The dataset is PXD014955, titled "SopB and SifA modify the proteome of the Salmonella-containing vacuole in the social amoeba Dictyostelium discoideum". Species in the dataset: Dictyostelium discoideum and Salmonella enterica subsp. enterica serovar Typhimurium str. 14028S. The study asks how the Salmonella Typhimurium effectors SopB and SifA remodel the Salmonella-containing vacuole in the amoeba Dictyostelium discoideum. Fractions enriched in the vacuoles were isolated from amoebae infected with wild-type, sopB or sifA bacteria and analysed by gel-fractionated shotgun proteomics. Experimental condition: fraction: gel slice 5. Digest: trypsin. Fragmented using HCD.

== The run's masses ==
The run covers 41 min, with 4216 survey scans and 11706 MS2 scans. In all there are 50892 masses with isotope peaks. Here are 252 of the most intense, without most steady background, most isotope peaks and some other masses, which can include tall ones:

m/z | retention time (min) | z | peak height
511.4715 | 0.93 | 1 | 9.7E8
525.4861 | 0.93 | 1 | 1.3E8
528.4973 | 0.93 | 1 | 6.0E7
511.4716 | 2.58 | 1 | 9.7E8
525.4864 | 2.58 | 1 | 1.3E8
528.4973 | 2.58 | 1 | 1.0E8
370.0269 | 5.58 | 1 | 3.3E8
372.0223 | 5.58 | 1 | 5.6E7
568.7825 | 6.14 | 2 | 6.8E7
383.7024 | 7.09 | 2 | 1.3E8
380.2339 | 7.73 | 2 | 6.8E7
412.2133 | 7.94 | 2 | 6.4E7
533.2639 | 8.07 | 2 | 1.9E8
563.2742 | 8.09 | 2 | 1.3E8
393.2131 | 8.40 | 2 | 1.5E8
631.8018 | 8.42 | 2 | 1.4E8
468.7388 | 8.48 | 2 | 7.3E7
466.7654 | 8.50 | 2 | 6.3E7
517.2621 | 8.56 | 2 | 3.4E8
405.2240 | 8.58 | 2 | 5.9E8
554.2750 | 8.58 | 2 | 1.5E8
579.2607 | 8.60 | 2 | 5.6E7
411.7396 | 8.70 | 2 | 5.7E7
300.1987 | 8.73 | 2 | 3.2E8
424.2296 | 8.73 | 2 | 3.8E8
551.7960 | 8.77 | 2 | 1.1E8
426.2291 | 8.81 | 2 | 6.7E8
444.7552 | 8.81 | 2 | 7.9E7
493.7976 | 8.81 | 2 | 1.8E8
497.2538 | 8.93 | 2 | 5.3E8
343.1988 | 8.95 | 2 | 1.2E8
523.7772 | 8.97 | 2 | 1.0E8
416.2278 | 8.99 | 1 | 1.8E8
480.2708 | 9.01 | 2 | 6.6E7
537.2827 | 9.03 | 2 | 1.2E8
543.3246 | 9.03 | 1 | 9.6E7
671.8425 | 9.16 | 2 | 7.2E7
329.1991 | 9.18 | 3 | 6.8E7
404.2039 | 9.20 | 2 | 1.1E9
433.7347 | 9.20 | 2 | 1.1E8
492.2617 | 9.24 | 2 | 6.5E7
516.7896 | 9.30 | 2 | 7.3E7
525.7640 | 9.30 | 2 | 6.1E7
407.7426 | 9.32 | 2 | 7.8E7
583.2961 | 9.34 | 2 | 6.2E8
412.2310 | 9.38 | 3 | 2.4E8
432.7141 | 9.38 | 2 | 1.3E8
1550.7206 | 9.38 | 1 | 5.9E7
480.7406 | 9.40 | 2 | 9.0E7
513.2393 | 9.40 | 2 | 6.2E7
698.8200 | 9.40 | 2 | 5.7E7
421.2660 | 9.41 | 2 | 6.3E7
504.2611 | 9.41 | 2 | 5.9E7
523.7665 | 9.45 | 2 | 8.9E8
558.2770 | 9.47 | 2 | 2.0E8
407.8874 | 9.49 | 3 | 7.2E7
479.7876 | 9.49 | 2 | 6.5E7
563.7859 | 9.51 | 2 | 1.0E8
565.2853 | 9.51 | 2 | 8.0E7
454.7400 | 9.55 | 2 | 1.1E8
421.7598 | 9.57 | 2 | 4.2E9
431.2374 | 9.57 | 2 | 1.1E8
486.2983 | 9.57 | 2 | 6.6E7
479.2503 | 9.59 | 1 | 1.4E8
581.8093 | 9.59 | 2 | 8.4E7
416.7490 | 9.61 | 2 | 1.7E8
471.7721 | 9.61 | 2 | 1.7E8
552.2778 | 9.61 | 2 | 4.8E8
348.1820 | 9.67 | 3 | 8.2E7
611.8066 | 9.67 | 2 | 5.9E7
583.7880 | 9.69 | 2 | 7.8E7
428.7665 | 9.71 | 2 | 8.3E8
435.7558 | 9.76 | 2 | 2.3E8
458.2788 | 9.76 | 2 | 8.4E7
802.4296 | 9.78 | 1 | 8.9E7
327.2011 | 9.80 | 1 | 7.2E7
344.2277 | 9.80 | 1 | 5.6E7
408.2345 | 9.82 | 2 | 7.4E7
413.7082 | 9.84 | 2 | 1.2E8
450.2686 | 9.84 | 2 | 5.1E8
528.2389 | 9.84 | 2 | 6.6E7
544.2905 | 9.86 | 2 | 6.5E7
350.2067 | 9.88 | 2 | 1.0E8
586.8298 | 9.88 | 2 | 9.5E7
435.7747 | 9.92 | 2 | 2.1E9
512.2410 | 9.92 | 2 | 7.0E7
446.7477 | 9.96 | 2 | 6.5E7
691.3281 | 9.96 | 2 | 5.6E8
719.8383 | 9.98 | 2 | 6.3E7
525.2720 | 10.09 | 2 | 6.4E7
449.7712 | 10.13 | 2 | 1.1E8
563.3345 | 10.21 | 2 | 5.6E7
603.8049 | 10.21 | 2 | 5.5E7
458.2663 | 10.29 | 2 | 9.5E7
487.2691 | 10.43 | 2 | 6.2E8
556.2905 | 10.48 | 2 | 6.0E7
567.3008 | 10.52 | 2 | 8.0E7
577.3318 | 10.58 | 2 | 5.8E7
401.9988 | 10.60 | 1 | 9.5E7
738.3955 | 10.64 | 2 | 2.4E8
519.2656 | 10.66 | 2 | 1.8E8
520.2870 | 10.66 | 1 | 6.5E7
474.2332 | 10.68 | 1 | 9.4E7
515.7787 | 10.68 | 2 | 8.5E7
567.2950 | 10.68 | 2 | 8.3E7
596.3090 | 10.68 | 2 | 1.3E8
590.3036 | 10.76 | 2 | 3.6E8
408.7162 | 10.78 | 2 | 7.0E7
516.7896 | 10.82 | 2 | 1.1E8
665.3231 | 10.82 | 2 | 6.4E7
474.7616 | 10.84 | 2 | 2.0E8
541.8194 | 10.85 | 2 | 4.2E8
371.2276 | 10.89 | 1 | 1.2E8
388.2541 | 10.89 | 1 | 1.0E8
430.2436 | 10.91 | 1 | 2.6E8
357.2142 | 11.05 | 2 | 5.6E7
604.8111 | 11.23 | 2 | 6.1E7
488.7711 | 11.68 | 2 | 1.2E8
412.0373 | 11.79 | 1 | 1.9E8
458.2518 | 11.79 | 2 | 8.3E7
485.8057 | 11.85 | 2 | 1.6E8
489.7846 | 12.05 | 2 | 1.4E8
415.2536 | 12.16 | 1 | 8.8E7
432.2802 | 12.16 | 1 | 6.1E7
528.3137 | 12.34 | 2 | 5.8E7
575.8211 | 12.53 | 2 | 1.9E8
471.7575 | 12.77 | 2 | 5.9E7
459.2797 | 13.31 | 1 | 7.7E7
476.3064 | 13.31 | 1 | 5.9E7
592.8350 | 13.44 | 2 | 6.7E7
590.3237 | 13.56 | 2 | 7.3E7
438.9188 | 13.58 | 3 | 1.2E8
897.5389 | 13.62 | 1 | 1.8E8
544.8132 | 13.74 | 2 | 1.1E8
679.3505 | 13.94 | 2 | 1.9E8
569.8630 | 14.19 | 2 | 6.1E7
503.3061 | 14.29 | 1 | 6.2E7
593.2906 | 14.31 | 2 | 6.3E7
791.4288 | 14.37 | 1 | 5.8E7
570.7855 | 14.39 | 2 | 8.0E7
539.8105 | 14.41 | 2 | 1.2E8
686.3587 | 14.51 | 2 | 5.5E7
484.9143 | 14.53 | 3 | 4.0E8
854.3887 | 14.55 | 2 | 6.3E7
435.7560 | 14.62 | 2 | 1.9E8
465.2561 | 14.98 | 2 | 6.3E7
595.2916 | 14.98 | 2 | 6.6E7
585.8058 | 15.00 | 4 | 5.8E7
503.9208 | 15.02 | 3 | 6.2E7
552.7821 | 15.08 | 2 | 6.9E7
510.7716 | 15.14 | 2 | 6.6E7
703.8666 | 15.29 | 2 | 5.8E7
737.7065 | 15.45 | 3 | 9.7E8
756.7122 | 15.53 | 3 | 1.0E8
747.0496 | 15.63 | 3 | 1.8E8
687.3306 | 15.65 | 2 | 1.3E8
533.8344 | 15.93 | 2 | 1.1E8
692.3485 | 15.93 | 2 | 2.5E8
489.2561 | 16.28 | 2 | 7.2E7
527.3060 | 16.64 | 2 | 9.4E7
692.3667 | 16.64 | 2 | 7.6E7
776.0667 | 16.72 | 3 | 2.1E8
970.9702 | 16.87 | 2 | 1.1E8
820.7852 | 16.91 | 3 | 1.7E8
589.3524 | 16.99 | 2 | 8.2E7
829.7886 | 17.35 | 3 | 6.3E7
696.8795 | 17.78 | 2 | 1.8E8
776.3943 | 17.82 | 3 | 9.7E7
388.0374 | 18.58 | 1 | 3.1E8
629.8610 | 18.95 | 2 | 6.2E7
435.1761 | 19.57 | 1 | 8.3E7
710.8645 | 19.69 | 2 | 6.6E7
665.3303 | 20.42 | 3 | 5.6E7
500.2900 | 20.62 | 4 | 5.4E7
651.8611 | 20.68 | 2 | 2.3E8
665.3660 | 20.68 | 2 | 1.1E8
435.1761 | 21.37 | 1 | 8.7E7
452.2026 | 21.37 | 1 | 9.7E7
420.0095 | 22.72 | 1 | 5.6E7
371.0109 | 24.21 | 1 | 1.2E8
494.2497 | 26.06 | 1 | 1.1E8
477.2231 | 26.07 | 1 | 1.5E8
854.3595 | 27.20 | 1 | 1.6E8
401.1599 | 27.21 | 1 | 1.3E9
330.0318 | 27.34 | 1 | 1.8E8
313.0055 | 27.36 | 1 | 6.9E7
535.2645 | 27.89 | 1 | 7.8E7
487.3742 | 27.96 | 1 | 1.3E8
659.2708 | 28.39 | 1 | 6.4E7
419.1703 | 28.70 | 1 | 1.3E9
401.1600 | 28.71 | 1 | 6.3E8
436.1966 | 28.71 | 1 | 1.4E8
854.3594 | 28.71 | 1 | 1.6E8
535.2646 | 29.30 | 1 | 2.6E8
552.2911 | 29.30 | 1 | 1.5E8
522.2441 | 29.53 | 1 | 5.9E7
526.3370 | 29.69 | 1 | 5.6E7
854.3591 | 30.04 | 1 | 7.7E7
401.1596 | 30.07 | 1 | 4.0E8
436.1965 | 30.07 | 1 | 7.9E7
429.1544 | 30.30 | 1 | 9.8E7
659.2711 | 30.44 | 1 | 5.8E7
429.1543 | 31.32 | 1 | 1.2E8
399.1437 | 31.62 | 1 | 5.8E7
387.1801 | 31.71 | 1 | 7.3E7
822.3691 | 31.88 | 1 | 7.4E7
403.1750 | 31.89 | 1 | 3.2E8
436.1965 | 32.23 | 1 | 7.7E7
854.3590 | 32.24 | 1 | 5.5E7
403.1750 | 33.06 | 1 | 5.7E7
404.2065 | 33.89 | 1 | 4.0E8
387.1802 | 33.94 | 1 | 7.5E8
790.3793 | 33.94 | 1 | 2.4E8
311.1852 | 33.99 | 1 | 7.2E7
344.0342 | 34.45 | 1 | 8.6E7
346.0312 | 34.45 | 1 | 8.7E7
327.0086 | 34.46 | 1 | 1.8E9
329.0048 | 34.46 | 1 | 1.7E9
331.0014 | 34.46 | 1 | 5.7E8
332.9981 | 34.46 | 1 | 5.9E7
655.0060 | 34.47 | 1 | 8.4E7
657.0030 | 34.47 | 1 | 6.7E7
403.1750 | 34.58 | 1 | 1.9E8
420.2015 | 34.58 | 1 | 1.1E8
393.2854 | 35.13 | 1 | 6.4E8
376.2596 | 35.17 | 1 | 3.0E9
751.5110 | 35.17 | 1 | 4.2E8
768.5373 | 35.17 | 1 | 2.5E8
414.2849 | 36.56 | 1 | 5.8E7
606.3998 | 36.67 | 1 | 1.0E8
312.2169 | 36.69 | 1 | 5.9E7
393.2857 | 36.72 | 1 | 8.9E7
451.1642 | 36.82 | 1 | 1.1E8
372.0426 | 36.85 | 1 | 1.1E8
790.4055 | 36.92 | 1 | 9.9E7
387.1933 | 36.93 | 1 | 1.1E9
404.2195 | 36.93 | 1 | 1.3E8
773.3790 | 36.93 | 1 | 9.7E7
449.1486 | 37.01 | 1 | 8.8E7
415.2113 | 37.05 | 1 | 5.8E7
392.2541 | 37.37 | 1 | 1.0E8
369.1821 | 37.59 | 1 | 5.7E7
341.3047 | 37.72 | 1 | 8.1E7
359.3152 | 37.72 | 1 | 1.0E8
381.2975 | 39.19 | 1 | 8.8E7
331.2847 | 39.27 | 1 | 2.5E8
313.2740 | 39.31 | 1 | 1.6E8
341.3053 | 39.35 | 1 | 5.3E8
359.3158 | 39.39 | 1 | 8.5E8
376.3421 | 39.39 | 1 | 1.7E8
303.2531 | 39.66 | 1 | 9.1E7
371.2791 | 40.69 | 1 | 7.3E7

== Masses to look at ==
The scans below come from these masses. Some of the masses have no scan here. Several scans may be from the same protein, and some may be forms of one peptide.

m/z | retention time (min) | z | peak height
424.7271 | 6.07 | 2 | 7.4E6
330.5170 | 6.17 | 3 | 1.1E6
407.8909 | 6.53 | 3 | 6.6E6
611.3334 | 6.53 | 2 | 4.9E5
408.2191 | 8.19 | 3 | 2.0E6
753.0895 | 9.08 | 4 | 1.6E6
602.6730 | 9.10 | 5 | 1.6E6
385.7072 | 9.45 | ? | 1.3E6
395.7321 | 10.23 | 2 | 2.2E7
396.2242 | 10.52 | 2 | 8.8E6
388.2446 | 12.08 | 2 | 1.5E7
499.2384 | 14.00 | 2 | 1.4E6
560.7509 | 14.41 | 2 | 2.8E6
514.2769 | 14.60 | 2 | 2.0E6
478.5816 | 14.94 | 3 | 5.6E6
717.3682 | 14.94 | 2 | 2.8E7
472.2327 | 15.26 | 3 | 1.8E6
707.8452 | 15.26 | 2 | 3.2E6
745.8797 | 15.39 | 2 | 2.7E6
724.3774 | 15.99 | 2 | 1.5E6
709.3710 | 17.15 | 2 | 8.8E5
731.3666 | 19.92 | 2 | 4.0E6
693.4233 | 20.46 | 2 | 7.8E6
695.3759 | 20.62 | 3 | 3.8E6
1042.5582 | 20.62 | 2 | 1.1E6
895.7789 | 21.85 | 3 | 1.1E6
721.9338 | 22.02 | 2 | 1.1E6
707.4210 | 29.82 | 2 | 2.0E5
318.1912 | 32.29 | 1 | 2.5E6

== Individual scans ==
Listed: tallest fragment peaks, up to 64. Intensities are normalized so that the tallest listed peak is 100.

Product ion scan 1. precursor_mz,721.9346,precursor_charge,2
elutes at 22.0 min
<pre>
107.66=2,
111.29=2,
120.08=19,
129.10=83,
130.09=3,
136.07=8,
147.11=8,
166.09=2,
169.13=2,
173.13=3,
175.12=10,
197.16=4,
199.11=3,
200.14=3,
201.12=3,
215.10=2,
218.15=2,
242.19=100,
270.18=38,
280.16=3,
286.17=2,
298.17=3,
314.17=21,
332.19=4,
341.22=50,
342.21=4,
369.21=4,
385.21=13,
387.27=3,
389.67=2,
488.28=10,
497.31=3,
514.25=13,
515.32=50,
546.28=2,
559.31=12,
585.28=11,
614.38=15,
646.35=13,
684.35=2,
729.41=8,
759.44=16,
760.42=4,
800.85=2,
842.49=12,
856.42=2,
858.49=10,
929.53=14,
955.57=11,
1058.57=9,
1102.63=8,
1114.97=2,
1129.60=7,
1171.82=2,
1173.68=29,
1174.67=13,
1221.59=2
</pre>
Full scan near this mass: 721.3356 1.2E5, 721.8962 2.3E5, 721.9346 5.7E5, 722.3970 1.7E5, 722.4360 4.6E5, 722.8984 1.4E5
Interpretation: (+57.02)-VIAFLLDVPTVAK 70%
From: SAM-dependent methyltransferase Erg6/SMT-type domain-containing protein (DDB_G0275359, Q553T0), if the peptide is right
Peak identities: 147.11 y1, 218.15 y2, 515.32 y5, 614.38 y6, 729.41 y7, 842.49 y8, 955.57 y9, 1102.63 y10, 1173.68 y11, 270.18 b2, 341.22 b3, 488.28 b4, 130.09 y1-NH3, 200.14 y2-H2O, 201.12 y2-NH3, 497.31 y5-H2O, 129.10 a1, 242.19 a2, 199.11 int PT, 215.10 int DV, 280.16 int VPT-H2O, 298.17 int VPT, 332.19 int IAF, 369.21 int PTVA, 120.08 imm. F

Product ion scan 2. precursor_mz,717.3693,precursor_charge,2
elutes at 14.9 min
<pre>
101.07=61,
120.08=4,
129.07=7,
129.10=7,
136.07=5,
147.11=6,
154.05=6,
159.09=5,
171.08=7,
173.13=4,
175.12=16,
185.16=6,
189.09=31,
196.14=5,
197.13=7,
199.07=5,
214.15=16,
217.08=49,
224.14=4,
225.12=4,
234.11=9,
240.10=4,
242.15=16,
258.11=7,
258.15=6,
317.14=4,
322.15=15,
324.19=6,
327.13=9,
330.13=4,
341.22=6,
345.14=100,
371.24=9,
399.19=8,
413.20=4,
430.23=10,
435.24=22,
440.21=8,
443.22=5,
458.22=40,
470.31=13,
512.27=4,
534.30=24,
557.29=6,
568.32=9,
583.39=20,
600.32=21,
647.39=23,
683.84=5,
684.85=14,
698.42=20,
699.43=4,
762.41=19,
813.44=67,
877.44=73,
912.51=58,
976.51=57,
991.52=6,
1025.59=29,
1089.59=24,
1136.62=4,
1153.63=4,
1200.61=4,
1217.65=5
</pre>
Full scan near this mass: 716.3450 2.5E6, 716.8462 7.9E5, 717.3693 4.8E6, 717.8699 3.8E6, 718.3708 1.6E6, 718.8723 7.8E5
Interpretation: SEQLVDDIVIM(+15.99)R 99%
From: Lysosomal alpha-mannosidase (manA, P34098)
Peak identities: 175.12 y1, 322.15 y2, 435.24 y3, 534.30 y4, 647.39 y5, 762.41 y6, 877.44 y7, 976.51 y8, 1089.59 y9, 1217.65 y10, 217.08 b2, 345.14 b3, 458.22 b4, 557.29 b5, 258.15 y2-CH4SO, 371.24 y3-CH4SO, 470.31 y4-CH4SO, 583.39 y5-CH4SO, 698.42 y6-CH4SO, 813.44 y7-CH4SO, 912.51 y8-CH4SO, 1025.59 y9-CH4SO, 600.32 y10-H2O++, 199.07 b2-H2O, 327.13 b3-H2O, 440.21 b4-H2O, 189.09 a2, 317.14 a3, 430.23 a4, 214.15 int QL-CO, 240.10 int EQ-H2O, 242.15 int QL, 258.11 int EQ, 330.13 int VDD, 341.22 int QLV, 101.07 imm. Q

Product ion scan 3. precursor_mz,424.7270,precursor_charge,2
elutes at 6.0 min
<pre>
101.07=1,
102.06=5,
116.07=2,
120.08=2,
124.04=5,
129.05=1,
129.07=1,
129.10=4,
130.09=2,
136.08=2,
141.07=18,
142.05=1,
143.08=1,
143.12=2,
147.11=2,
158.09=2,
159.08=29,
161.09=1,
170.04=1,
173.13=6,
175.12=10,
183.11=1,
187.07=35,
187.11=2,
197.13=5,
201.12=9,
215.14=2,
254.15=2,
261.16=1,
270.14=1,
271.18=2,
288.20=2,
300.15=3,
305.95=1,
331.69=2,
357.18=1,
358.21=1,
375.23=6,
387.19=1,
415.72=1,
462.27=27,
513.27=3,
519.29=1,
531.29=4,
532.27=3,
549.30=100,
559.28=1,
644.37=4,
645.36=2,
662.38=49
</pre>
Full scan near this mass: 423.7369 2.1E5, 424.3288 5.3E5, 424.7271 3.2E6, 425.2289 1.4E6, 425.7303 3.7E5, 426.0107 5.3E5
Interpretation: GEISSSIR 99%
From: Lysosomal alpha-mannosidase (manA, P34098)
Peak identities: 175.12 y1, 288.20 y2, 375.23 y3, 462.27 y4, 549.30 y5, 662.38 y6, 331.69 y6++, 187.07 b2, 300.15 b3, 387.19 b4, 158.09 y1-NH3, 271.18 y2-NH3, 358.21 y3-NH3, 531.29 y5-H2O, 532.27 y5-NH3, 644.37 y6-H2O, 159.08 a2, 415.72 p-H2O++, 173.13 int IS-CO, 183.11 int IS-H2O, 201.12 int IS, 102.06 imm. E

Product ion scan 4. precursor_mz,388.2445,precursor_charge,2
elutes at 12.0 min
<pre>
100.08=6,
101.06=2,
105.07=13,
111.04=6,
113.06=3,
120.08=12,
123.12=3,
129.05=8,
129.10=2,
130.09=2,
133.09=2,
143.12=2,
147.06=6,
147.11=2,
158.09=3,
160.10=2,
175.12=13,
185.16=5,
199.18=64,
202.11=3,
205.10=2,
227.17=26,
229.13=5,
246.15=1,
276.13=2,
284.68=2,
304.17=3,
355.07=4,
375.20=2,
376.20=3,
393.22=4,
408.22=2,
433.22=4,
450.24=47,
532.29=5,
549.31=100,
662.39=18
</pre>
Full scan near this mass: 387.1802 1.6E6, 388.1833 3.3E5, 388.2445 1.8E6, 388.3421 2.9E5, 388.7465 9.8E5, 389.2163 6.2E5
Interpretation: LLVGFAR 99%
From: SAM-dependent methyltransferase Erg6/SMT-type domain-containing protein (DDB_G0275359, Q553T0)
Peak identities: 175.12 y1, 246.15 y2, 393.22 y3, 450.24 y4, 549.31 y5, 662.39 y6, 227.17 b2, 158.09 y1-NH3, 229.13 y2-NH3, 376.20 y3-NH3, 433.22 y4-NH3, 532.29 y5-NH3, 199.18 a2, 205.10 int GF, 276.13 int GFA, 304.17 int VGF, 375.20 int VGFA, 120.08 imm. F

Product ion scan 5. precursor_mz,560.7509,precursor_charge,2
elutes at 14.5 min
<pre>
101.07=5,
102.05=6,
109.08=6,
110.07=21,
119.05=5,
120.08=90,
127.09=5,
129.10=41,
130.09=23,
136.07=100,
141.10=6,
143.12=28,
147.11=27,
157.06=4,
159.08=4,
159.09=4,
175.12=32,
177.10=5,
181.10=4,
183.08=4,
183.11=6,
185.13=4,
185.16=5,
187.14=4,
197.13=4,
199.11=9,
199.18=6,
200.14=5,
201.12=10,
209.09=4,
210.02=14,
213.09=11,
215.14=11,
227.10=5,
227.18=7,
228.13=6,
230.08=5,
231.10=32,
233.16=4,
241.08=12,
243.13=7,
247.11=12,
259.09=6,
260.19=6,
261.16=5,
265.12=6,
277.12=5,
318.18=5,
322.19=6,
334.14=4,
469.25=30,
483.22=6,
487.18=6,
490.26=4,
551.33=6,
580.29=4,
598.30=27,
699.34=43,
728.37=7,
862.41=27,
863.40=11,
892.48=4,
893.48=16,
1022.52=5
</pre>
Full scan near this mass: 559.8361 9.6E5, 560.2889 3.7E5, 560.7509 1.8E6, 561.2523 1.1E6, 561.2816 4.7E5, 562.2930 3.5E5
Interpretation: EEYTEFFR 99%
From: Endoplasmin homolog (grp94, Q9NKX1)
Peak identities: 175.12 y1, 322.19 y2, 469.25 y3, 598.30 y4, 699.34 y5, 862.41 y6, 259.09 b2, 580.29 y4-H2O, 241.08 b2-H2O, 102.05 a1, 231.10 a2, 247.11 int YT-H2O, 265.12 int YT, 277.12 int EF, 120.08 imm. F, 136.07 imm. Y

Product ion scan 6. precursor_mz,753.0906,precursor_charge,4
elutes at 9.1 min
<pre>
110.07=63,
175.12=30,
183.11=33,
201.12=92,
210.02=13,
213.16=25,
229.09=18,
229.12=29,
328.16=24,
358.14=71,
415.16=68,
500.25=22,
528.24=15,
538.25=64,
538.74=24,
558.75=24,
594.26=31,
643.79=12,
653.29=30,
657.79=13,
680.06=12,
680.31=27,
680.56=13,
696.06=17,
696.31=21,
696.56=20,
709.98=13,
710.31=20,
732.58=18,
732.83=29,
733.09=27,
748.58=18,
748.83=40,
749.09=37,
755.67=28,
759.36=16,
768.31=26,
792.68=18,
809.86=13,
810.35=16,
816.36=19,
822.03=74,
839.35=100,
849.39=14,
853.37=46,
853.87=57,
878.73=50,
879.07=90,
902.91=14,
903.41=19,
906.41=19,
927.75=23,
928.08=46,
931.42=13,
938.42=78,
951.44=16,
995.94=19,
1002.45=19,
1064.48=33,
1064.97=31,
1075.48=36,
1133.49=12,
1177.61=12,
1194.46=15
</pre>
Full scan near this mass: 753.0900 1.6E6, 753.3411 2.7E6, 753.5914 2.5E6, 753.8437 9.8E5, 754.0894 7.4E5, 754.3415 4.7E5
Interpretation: EVM(+15.99)GIAQHHDAVSGTEQQHVADDYAER 99%
From: Lysosomal alpha-mannosidase (manA, P34098)
Peak identities: 175.12 y1, 653.29 y5, 768.31 y6, 839.35 y7, 938.42 y8, 1075.48 y9, 809.86 y14++, 853.37 y15++, 902.91 y16++, 995.94 y18++, 709.98 y19+++, 755.67 y20+++, 822.03 y22+++, 878.73 y24+++, 927.75 y25+++, 696.06 y25++++, 229.12 b2, 657.79 y11-NH3++, 358.14 b3-H2O, 415.16 b4-H2O, 528.24 b5-H2O, 558.75 b10-H2O++, 594.26 b11-H2O++, 643.79 b12-H2O++, 201.12 a2, 748.58 p-H2O++++, 748.83 p-NH3++++, 110.07 imm. H, 696.31 y25++++ 13C, 696.56 y25++++ 13C2, 710.31 y19+++ 13C, 749.09 p-NH3++++ 13C, 810.35 y14++ 13C, 853.87 y15++ 13C, 879.07 y24+++ 13C, 903.41 y16++ 13C

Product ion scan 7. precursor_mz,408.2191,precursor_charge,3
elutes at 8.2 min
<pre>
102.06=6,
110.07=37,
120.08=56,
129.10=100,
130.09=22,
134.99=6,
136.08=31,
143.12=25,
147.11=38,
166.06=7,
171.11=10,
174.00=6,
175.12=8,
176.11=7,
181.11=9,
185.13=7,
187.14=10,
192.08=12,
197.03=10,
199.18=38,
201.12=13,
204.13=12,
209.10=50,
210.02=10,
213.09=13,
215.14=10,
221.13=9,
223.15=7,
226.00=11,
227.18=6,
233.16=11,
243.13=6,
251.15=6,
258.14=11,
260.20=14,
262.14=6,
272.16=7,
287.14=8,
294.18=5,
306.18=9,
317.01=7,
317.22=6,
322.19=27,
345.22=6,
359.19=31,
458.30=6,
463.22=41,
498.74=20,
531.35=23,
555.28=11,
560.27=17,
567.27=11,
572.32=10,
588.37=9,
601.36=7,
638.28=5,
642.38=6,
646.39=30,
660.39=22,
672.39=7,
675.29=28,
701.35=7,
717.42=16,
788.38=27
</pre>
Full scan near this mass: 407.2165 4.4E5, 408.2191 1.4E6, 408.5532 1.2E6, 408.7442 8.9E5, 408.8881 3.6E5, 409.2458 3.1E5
Interpretation: LIAHIN(+0.98)SNPDK 98%
From: Lysosomal alpha-mannosidase (manA, P34098)
Peak identities: 147.11 y1, 262.14 y2, 359.19 y3, 560.27 y5, 675.29 y6, 788.38 y7, 463.22 y8++, 498.74 y9++, 555.28 y10++, 227.18 b2, 129.10 y1-H2O, 130.09 y1-NH3, 199.18 a2, 322.19 int IAH, 110.07 imm. H

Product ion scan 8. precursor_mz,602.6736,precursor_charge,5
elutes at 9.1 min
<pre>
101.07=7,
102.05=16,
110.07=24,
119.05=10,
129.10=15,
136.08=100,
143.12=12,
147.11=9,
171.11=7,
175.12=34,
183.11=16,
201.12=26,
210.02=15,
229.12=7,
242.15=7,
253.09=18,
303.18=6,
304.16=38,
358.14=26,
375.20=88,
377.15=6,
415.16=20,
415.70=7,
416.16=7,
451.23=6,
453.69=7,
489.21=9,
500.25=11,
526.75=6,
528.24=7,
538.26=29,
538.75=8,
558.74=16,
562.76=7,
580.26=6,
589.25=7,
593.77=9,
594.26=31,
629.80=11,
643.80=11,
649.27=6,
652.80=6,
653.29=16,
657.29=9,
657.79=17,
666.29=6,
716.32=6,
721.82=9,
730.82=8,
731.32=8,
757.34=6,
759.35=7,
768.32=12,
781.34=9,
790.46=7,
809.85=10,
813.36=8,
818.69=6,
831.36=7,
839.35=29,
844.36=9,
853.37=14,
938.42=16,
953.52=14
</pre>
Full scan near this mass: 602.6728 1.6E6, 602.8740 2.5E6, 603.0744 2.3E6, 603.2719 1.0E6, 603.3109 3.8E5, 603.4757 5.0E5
The same neutral mass as scan 6, in a different charge state and at about the same time. Shared peaks include scan 6's b2, y1, y5, y6, y7, y8, y14++ and y15++.
Interpretation: EVM(+15.99)GIAQHHDAVSGTEQQHVADDYAER 99%
From: Lysosomal alpha-mannosidase (manA, P34098)
Peak identities: 175.12 y1, 304.16 y2, 375.20 y3, 538.26 y4, 653.29 y5, 768.32 y6, 839.35 y7, 938.42 y8, 730.82 y12++, 781.34 y13++, 809.85 y14++, 853.37 y15++, 229.12 b2, 652.80 b12++, 657.29 y11-H2O++, 657.79 y11-NH3++, 721.82 y12-H2O++, 844.36 y15-H2O++, 358.14 b3-H2O, 415.16 b4-H2O, 528.24 b5-H2O, 558.74 b10-H2O++, 643.80 b12-H2O++, 716.32 b14-NH3++, 831.36 b16-NH3++, 102.05 a1, 201.12 a2, 143.12 int GI-CO, 171.11 int GI, 242.15 int GIA, 253.09 int HD, 101.07 imm. Q, 110.07 imm. H, 136.08 imm. Y, 731.32 y12++ 13C

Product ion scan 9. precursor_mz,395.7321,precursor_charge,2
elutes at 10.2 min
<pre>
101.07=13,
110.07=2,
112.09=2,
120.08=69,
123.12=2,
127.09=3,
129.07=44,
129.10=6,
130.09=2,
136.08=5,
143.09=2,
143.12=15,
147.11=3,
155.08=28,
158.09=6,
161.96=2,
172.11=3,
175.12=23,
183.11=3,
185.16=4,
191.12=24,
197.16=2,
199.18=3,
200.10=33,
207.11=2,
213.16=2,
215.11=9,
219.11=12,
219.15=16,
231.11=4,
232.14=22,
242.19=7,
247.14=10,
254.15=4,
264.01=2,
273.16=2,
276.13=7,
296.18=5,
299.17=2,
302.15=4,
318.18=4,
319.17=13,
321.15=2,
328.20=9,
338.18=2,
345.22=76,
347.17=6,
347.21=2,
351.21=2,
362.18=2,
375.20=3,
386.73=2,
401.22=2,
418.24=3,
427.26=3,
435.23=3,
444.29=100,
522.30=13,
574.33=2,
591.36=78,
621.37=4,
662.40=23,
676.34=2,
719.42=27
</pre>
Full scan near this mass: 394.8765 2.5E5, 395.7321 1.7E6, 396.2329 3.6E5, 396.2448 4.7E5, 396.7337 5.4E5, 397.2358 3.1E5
Interpretation: AGAFVLGR 99%
From: SAM-dependent methyltransferase Erg6/SMT-type domain-containing protein (DDB_G0275359, Q553T0)
Peak identities: 175.12 y1, 232.14 y2, 345.22 y3, 444.29 y4, 591.36 y5, 296.18 y5++, 662.40 y6, 719.42 y7, 129.07 b2, 200.10 b3, 347.17 b4, 158.09 y1-NH3, 215.11 y2-NH3, 328.20 y3-NH3, 427.26 y4-NH3, 574.33 y5-NH3, 101.07 a2, 172.11 a3, 319.17 a4, 386.73 p-H2O++, 185.16 int VL-CO, 191.12 int AF-CO, 213.16 int VL, 219.11 int AF, 219.15 int FV-CO, 247.14 int FV, 276.13 int GAF, 318.18 int AFV, 375.20 int GAFV, 112.09 imm. R-NH3, 120.08 imm. F

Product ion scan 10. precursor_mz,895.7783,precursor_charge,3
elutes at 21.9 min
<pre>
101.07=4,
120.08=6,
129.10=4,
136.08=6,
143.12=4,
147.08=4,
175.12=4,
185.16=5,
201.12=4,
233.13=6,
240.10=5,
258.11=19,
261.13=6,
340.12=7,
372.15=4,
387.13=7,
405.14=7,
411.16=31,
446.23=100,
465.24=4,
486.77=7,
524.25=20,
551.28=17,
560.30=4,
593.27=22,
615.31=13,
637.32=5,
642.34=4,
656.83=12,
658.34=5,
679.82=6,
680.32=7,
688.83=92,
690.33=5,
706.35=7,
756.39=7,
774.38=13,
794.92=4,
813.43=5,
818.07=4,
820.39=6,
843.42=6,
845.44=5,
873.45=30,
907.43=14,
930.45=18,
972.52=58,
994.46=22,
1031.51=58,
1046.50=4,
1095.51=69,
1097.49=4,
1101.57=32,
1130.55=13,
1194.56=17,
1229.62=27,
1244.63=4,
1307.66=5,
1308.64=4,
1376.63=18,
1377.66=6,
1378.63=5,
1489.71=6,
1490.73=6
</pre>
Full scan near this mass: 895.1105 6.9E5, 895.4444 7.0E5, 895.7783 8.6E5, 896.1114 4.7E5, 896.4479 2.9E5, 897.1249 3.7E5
Interpretation: Q(+0.98)NNALLHVVEQMLVTSSNLM(+15.99)PSSR 65%; or QNN(+0.98)ALLHVVEQMLVTSSNLM(+15.99)PSSR 10%; or QN(+0.98)NALLHVVEQMLVTSSNLM(+15.99)PSSR 10%
From: Lysosomal alpha-mannosidase (manA, P34098)
Peak identities (top candidate): 175.12 y1, 446.23 y4, 593.27 y5, 706.35 y6, 820.39 y7, 907.43 y8, 994.46 y9, 1095.51 y10, 1307.66 y12, 843.42 y8-CH4SO, 930.45 y9-CH4SO, 1031.51 y10-CH4SO, 340.12 b3-H2O, 411.16 b4-H2O, 524.25 b5-H2O, 774.38 b7-H2O, 873.45 b8-H2O, 972.52 b9-H2O, 486.77 b9-H2O++, 1101.57 b10-H2O, 551.28 b10-H2O++, 1229.62 b11-H2O, 615.31 b11-H2O++, 201.12 int VT, 233.13 int LM(+15.99)-CO, 240.10 int EQ-H2O, 258.11 int EQ, 261.13 int LM(+15.99), 465.24 int HVVE, 101.07 imm. Q

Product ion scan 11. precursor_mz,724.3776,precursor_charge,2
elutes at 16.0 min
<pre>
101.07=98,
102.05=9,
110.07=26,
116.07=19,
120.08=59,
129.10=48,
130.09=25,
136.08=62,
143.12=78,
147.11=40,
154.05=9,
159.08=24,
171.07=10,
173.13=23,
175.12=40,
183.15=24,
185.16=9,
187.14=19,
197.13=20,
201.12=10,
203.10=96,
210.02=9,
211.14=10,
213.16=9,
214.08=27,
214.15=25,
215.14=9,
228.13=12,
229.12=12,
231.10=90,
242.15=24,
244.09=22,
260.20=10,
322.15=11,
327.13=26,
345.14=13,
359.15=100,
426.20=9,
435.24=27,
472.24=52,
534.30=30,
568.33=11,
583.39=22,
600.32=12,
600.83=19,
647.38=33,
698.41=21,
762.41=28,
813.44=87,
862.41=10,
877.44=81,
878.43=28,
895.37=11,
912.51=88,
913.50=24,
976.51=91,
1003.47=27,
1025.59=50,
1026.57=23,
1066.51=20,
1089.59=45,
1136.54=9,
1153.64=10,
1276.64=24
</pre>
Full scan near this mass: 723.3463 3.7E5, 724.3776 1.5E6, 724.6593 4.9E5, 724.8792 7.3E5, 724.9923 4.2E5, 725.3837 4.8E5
Against scan 2, this peptide measures about 14.02 Da heavier. Recurring here: scan 2's y2, y3, y4, y5, y6, y7, y8 and y9. Moved by the same mass: that scan's b2 to 231.10, b3 to 359.15, b4 to 472.24.
Interpretation: SE(+14.02)QLVDDIVIM(+15.99)R 85%
From: Lysosomal alpha-mannosidase (manA, P34098)
Peak identities: 175.12 y1, 322.15 y2, 435.24 y3, 534.30 y4, 647.38 y5, 762.41 y6, 877.44 y7, 976.51 y8, 1089.59 y9, 231.10 b2, 359.15 b3, 472.24 b4, 583.39 y5-CH4SO, 698.41 y6-CH4SO, 813.44 y7-CH4SO, 912.51 y8-CH4SO, 1025.59 y9-CH4SO, 600.32 y10-H2O++, 203.10 a2, 101.07 imm. Q

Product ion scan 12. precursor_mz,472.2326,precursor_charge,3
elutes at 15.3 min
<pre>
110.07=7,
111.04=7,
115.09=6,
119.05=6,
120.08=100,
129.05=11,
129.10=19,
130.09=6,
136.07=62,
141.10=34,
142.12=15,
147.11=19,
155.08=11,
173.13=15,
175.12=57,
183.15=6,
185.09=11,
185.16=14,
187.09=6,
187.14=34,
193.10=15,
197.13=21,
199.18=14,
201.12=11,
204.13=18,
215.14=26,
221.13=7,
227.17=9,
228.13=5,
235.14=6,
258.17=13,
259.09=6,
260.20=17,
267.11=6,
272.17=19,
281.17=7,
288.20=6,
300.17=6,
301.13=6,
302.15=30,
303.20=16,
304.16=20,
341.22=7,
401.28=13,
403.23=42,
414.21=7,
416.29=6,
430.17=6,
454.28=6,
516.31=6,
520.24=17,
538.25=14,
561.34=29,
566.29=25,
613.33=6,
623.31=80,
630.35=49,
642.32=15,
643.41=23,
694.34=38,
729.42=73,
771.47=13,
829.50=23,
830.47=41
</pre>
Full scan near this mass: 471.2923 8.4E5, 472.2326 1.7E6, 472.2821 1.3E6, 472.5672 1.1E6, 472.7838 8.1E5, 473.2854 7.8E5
Interpretation: EELTTFAGYVER 99%
From: Endoplasmin homolog (grp94, Q9NKX1)
Peak identities: 175.12 y1, 304.16 y2, 403.23 y3, 566.29 y4, 623.31 y5, 694.34 y6, 259.09 b2, 120.08 imm. F, 136.07 imm. Y

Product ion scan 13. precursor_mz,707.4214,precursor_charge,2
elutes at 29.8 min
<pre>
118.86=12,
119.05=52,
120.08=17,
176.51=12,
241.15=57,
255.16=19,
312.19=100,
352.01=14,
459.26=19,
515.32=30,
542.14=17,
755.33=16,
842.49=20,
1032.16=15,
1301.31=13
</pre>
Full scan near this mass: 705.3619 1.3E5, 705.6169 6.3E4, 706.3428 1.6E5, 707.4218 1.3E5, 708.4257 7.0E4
Interpretation: (+27.99)-VIAFLLDVPTVAK 40%
From: SAM-dependent methyltransferase Erg6/SMT-type domain-containing protein (DDB_G0275359, Q553T0), if the peptide is right
Peak identities: 515.32 y5, 842.49 y8, 241.15 b2, 312.19 b3, 459.26 b4, 120.08 imm. F

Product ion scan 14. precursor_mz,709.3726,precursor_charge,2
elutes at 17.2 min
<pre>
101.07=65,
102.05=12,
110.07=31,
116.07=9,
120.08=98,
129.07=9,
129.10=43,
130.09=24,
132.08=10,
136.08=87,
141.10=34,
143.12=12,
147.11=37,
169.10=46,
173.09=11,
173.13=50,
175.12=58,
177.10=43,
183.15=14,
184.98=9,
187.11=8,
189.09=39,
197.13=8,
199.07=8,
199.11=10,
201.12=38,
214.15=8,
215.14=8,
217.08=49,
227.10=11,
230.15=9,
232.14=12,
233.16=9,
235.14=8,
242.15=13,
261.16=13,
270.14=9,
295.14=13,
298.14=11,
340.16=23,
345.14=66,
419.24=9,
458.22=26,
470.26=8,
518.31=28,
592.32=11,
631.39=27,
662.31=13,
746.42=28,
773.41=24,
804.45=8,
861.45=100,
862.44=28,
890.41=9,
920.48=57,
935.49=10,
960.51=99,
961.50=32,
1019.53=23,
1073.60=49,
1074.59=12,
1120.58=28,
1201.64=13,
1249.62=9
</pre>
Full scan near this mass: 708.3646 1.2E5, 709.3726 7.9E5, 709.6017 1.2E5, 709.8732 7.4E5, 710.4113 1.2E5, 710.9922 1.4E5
Compared with scan 2, the neutral mass is about 15.99 Da lighter. Shared peaks include that scan's b2, b3, b4 and y1. Moved by the same mass: scan 2's y3 to 419.24, y4 to 518.31, y5 to 631.39, y6 to 746.42, y7 to 861.45.
Interpretation: SEQLVDDIVIMR 99%
From: Lysosomal alpha-mannosidase (manA, P34098)
Peak identities: 175.12 y1, 419.24 y3, 518.31 y4, 631.39 y5, 746.42 y6, 861.45 y7, 960.51 y8, 1073.60 y9, 1201.64 y10, 217.08 b2, 345.14 b3, 458.22 b4, 592.32 y10-H2O++, 199.07 b2-H2O, 189.09 a2, 470.26 int EQLV, 101.07 imm. Q, 102.05 imm. E

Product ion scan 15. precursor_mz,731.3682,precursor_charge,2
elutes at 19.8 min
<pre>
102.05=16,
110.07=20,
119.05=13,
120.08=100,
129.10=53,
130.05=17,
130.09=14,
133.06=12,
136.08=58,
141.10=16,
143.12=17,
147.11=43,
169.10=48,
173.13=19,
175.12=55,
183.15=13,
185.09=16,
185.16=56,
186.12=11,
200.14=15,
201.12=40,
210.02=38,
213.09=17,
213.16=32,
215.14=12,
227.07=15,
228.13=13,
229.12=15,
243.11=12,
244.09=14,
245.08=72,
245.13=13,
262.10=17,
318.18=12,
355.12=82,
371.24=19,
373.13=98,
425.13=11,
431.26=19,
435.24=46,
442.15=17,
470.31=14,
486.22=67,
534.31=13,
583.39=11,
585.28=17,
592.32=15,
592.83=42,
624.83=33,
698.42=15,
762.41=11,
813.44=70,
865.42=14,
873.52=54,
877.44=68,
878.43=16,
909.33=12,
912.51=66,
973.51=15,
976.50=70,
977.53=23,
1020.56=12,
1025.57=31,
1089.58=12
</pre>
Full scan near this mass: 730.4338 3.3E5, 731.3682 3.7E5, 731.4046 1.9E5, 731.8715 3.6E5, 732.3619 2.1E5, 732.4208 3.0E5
Against scan 2, the neutral mass is about 28.00 Da heavier. Recurring here: scan 2's y1, y3, y4, y6, y7 and y8. Moved by the same mass: scan 2's b2 to 245.08, b3 to 373.13, b4 to 486.22, b5 to 585.28.
Interpretation: (+27.99)-SEQLVDDIVIM(+15.99)R 60%; or S(+27.99)EQLVDDIVIM(+15.99)R 25%
Too few site-determining ions to place the modification firmly.
From: Lysosomal alpha-mannosidase (manA, P34098)
Peak identities (top candidate): 175.12 y1, 435.24 y3, 534.31 y4, 762.41 y6, 877.44 y7, 976.50 y8, 245.08 b2, 373.13 b3, 486.22 b4, 585.28 b5, 371.24 y3-CH4SO, 470.31 y4-CH4SO, 583.39 y5-CH4SO, 698.42 y6-CH4SO, 813.44 y7-CH4SO, 912.51 y8-CH4SO, 227.07 b2-H2O, 355.12 b3-H2O, 102.05 imm. E

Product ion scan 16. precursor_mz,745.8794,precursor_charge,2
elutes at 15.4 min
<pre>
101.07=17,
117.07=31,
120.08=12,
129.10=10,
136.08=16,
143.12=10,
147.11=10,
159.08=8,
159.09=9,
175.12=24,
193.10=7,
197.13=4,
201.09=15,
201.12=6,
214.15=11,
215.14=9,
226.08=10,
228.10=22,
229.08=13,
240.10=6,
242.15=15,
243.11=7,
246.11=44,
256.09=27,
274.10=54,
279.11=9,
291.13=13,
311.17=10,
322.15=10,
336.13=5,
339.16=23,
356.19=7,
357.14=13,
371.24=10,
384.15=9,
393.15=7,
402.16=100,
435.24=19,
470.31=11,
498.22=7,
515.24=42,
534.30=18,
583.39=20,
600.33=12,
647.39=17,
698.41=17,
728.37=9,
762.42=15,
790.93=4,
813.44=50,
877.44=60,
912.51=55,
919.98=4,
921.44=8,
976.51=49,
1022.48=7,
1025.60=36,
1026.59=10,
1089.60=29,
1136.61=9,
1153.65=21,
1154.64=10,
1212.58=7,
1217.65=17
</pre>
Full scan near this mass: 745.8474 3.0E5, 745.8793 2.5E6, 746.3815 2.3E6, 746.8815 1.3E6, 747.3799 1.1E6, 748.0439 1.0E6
Interpretation: (+57.02)-SEQLVDDIVIM(+15.99)R 45%; or SE(+57.02)QLVDDIVIM(+15.99)R 25%
Too few site-determining ions to place the modification firmly.
From: Lysosomal alpha-mannosidase (manA, P34098), if the peptide is right
Peak identities (top candidate): 175.12 y1, 322.15 y2, 435.24 y3, 534.30 y4, 647.39 y5, 762.42 y6, 877.44 y7, 976.51 y8, 1089.60 y9, 1217.65 y10, 274.10 b2, 402.16 b3, 515.24 b4, 371.24 y3-CH4SO, 470.31 y4-CH4SO, 583.39 y5-CH4SO, 698.41 y6-CH4SO, 813.44 y7-CH4SO, 912.51 y8-CH4SO, 1025.60 y9-CH4SO, 1153.65 y10-CH4SO, 600.33 y10-H2O++, 256.09 b2-H2O, 384.15 b3-H2O, 498.22 b4-NH3, 117.07 a1, 246.11 a2, 214.15 int QL-CO, 242.15 int QL, 101.07 imm. Q

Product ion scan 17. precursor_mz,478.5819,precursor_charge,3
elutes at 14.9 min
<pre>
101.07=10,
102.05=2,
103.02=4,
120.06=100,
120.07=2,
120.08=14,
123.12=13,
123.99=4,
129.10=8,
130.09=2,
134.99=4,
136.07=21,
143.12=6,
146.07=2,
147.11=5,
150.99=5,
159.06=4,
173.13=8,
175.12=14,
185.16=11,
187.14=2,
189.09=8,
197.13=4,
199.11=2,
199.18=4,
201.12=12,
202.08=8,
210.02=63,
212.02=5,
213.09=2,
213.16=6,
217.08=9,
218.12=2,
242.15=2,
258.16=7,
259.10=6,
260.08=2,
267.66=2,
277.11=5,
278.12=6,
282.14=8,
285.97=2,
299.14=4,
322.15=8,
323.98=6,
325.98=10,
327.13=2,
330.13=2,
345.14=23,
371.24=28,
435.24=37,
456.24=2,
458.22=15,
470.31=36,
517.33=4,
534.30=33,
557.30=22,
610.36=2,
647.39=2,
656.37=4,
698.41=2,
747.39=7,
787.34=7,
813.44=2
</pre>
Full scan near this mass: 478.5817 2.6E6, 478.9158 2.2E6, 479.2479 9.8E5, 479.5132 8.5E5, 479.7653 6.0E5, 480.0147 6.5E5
The same neutral mass as scan 2, at another charge and at about the same time. Shared peaks include that scan's b3, b4, b5, y1, y2, y3, y4 and y5.
Interpretation: SEQLVDDIVIM(+15.99)R 99%
From: Lysosomal alpha-mannosidase (manA, P34098)
Peak identities: 175.12 y1, 322.15 y2, 435.24 y3, 218.12 y3++, 534.30 y4, 267.66 y4++, 647.39 y5, 217.08 b2, 345.14 b3, 458.22 b4, 557.30 b5, 787.34 b7, 258.16 y2-CH4SO, 371.24 y3-CH4SO, 470.31 y4-CH4SO, 698.41 y6-CH4SO, 813.44 y7-CH4SO, 327.13 b3-H2O, 189.09 a2, 330.13 int VDD, 101.07 imm. Q, 102.05 imm. E

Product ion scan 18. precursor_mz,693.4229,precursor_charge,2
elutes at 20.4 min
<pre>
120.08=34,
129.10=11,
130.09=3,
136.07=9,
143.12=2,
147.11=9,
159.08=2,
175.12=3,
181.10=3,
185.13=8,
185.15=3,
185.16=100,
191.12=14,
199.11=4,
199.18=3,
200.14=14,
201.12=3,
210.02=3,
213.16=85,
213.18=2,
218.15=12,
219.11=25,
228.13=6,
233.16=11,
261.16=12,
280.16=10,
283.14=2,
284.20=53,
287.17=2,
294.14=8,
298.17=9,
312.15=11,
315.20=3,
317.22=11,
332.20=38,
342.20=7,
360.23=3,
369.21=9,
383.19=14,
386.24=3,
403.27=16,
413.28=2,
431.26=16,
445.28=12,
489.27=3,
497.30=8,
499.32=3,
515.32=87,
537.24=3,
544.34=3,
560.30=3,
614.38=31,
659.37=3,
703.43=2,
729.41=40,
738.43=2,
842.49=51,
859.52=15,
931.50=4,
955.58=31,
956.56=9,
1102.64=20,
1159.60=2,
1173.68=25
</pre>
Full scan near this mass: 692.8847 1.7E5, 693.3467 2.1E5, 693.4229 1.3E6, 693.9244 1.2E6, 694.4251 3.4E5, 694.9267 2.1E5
Interpretation: VIAFLLDVPTVAK 99%
From: SAM-dependent methyltransferase Erg6/SMT-type domain-containing protein (DDB_G0275359, Q553T0)
Peak identities: 147.11 y1, 218.15 y2, 317.22 y3, 515.32 y5, 614.38 y6, 729.41 y7, 842.49 y8, 955.58 y9, 1102.64 y10, 1173.68 y11, 213.16 b2, 284.20 b3, 431.26 b4, 544.34 b5, 129.10 y1-H2O, 130.09 y1-NH3, 200.14 y2-H2O, 201.12 y2-NH3, 497.30 y5-H2O, 185.16 a2, 403.27 a4, 181.10 int PT-H2O, 185.13 int IA, 191.12 int AF-CO, 199.11 int PT, 219.11 int AF, 233.16 int FL-CO, 261.16 int FL, 280.16 int VPT-H2O, 298.17 int VPT, 312.15 int DVP, 332.20 int IAF, 342.20 int LLD, 369.21 int PTVA, 445.28 int IAFL, 489.27 int FLLD, 120.08 imm. F

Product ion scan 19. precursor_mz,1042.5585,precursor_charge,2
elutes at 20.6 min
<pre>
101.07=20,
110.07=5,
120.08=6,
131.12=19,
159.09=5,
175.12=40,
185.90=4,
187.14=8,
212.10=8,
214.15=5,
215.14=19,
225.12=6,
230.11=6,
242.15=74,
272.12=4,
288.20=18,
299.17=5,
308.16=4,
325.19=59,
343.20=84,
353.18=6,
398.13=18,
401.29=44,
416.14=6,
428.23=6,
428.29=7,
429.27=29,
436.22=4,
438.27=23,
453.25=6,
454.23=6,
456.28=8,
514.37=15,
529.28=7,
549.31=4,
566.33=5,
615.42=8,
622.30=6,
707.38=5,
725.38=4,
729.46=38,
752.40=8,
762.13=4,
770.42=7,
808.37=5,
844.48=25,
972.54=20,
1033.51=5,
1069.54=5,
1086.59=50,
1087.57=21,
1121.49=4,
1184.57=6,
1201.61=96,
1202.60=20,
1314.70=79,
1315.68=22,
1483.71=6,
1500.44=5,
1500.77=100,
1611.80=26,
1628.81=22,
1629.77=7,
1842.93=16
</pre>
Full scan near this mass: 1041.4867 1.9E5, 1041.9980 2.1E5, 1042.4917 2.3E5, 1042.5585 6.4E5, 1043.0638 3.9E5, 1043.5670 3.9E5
Interpretation: IQTLQWLDNQDNTILLR 99%
From: Lysosomal alpha-mannosidase (manA, P34098)
Peak identities: 175.12 y1, 288.20 y2, 401.29 y3, 514.37 y4, 615.42 y5, 729.46 y6, 844.48 y7, 972.54 y8, 1086.59 y9, 1201.61 y10, 1314.70 y11, 1500.77 y12, 1628.81 y13, 242.15 b2, 343.20 b3, 456.28 b4, 770.42 b6, 1184.57 y10-NH3, 1611.80 y13-NH3, 225.12 b2-NH3, 325.19 b3-H2O, 438.27 b4-H2O, 566.33 b5-H2O, 752.40 b6-H2O, 214.15 a2, 428.29 a4, 187.14 int TL-CO, 212.10 int QT-H2O, 215.14 int TL, 230.11 int QT, 428.23 int LQW, 529.28 int TLQW, 101.07 imm. Q, 159.09 imm. W

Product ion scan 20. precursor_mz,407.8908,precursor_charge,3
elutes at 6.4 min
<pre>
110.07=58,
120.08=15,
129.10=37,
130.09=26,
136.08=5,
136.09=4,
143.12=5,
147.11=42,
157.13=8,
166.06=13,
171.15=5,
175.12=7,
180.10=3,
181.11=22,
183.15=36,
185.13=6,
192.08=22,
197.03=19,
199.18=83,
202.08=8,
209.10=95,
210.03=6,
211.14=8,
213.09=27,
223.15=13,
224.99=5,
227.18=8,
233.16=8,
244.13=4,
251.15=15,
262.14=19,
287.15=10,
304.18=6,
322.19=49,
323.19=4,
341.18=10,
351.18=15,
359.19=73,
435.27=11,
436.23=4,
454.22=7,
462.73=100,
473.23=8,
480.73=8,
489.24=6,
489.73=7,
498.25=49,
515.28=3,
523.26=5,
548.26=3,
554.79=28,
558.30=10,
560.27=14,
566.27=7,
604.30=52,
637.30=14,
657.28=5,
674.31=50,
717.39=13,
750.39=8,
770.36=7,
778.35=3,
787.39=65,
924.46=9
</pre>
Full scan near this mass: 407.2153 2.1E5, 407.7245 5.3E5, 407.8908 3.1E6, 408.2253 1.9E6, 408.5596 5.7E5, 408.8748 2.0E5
Against scan 7, the neutral mass is about 0.98 Da lighter. The peaks in common include that scan's b2, y1, y2, y3 and y5. Shifted by that mass, divided by the ion's charge: scan 7's y6 to 674.31, y7 to 787.39, y8++ to 462.73, y9++ to 498.25, y10++ to 554.79.
Interpretation: LIAHINSNPDK 99%
From: Lysosomal alpha-mannosidase (manA, P34098)
Peak identities: 147.11 y1, 262.14 y2, 359.19 y3, 180.10 y3++, 473.23 y4, 560.27 y5, 674.31 y6, 787.39 y7, 924.46 y8, 462.73 y8++, 498.25 y9++, 554.79 y10++, 227.18 b2, 435.27 b4, 129.10 y1-H2O, 130.09 y1-NH3, 244.13 y2-H2O, 341.18 y3-H2O, 657.28 y6-NH3, 770.36 y7-NH3, 454.22 y8-NH3++, 489.24 y9-H2O++, 489.73 y9-NH3++, 199.18 a2, 157.13 int IA-CO, 181.11 int AH-CO, 185.13 int IA, 202.08 int NS, 209.10 int AH, 213.09 int PD, 223.15 int HI-CO, 251.15 int HI, 322.19 int IAH, 436.23 int AHIN, 110.07 imm. H

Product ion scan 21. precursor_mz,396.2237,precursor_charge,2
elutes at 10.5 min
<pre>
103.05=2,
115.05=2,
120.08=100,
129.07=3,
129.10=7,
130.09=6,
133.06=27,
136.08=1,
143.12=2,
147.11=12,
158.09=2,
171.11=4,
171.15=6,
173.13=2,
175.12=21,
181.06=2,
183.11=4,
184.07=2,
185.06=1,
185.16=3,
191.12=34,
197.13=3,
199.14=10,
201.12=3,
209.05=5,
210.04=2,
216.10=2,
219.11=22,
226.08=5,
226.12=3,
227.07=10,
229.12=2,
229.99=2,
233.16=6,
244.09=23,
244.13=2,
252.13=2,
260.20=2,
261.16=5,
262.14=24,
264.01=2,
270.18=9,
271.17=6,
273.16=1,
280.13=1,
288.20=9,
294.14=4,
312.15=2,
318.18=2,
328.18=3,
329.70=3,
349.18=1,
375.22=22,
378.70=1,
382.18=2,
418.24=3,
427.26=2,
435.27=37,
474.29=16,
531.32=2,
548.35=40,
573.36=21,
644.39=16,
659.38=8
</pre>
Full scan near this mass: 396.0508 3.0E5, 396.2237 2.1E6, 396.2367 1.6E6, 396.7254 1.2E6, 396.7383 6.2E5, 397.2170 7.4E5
Interpretation: (+27.99)-AGSLFIR 75%; or AGS(+27.99)LFIR 15%
Too few site-determining ions to place the modification firmly.
From: sn-Glycerol-3-phosphate transport ATP-binding protein (ugpC_1, A0A3S4INS1, Salmonella enterica)
Peak identities (top candidate): 175.12 y1, 288.20 y2, 435.27 y3, 548.35 y4, 244.09 b3, 158.09 y1-NH3, 271.17 y2-NH3, 418.24 y3-NH3, 531.32 y4-NH3, 226.08 b3-H2O, 129.07 a2, 216.10 a3, 173.13 int SL-CO, 183.11 int SL-H2O, 201.12 int SL, 233.16 int LF-CO, 261.16 int LF, 120.08 imm. F

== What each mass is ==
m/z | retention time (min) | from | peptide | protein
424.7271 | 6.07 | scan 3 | GEISSSIR | manA
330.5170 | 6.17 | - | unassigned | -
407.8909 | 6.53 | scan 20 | LIAHINSNPDK | manA
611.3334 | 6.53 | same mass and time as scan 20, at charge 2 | LIAHINSNPDK | manA
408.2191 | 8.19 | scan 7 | LIAHIN(+0.98)SNPDK | manA
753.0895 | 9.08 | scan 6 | EVM(+15.99)GIAQHHDAVSGTEQQHVADDYAER | manA
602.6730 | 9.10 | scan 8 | EVM(+15.99)GIAQHHDAVSGTEQQHVADDYAER | manA
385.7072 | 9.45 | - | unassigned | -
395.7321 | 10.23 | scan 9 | AGAFVLGR | SAM-dependent methyltransferase Erg6/SMT-type domain-containing protein (Q553T0)
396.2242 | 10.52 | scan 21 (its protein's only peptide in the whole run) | (+27.99)-AGSLFIR (site uncertain) | sn-Glycerol-3-phosphate transport ATP-binding protein (A0A3S4INS1) (rests on one peptide)
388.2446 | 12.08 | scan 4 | LLVGFAR | SAM-dependent methyltransferase Erg6/SMT-type domain-containing protein (Q553T0)
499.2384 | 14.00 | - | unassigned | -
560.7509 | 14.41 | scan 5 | EEYTEFFR | grp94
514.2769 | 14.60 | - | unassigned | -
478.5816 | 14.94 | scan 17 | SEQLVDDIVIM(+15.99)R | manA
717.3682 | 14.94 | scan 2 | SEQLVDDIVIM(+15.99)R | manA
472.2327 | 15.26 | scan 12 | EELTTFAGYVER | grp94
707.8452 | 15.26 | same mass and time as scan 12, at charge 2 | EELTTFAGYVER | grp94
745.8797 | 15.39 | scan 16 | (+57.02)-SEQLVDDIVIM(+15.99)R (only a guess) | manA, if the peptide is right
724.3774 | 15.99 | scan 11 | SE(+14.02)QLVDDIVIM(+15.99)R | manA
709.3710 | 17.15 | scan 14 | SEQLVDDIVIMR | manA
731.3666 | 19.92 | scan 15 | (+27.99)-SEQLVDDIVIM(+15.99)R (site uncertain) | manA
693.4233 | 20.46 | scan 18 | VIAFLLDVPTVAK | SAM-dependent methyltransferase Erg6/SMT-type domain-containing protein (Q553T0)
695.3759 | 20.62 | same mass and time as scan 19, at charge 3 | IQTLQWLDNQDNTILLR | manA
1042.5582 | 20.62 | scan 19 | IQTLQWLDNQDNTILLR | manA
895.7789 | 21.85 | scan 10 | Q(+0.98)NNALLHVVEQMLVTSSNLM(+15.99)PSSR (uncertain) | manA
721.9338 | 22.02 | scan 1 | (+57.02)-VIAFLLDVPTVAK (uncertain) | SAM-dependent methyltransferase Erg6/SMT-type domain-containing protein (Q553T0), if the peptide is right
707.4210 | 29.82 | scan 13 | (+27.99)-VIAFLLDVPTVAK (only a guess) | SAM-dependent methyltransferase Erg6/SMT-type domain-containing protein (Q553T0), if the peptide is right
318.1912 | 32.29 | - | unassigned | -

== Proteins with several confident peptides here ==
- Scans 2, 3, 6, 7, 8, 10, 11, 14, 15, 17, 19 and 20: 6 peptides of Lysosomal alpha-mannosidase (manA, P34098). These scans cover residues 308-318, 376-438, 679-686 and 900-916 of its 1010 residues. Scan 16 may belong here too.
- Scans 4, 9 and 18: 3 peptides of SAM-dependent methyltransferase Erg6/SMT-type domain-containing protein (DDB_G0275359, Q553T0). These scans cover residues 22-34, 123-129 and 444-451 of its 462 residues. Scans 1 and 13 may belong here too.
- Scans 5 and 12: 2 peptides of Endoplasmin homolog (grp94, Q9NKX1). These scans cover residues 333-340 and 499-510 of its 768 residues.